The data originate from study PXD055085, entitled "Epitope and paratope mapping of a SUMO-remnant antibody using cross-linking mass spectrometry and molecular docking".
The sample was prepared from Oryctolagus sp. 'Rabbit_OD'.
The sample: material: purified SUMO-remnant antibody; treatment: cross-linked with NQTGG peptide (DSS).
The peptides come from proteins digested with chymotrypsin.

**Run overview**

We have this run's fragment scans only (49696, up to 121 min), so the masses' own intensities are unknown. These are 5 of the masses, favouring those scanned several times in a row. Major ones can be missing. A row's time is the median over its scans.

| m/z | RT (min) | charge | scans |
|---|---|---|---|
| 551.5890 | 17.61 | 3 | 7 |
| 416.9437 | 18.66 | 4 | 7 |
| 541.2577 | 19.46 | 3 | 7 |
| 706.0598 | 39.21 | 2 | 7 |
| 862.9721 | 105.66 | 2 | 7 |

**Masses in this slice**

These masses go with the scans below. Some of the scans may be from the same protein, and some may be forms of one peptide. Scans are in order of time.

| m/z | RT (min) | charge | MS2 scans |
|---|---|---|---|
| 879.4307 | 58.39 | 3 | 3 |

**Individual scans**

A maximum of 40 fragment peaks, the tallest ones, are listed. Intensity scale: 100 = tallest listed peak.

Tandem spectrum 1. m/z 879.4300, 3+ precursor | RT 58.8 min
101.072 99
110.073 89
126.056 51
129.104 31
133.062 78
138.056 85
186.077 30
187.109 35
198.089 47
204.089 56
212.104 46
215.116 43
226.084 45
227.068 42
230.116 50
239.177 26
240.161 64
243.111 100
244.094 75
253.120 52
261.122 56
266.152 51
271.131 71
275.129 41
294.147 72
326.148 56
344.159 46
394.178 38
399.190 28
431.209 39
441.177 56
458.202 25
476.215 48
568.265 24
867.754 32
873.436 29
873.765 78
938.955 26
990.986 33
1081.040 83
Candidate: no confident match

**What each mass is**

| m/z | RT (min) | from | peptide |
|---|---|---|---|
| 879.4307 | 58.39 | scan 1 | unlabelled |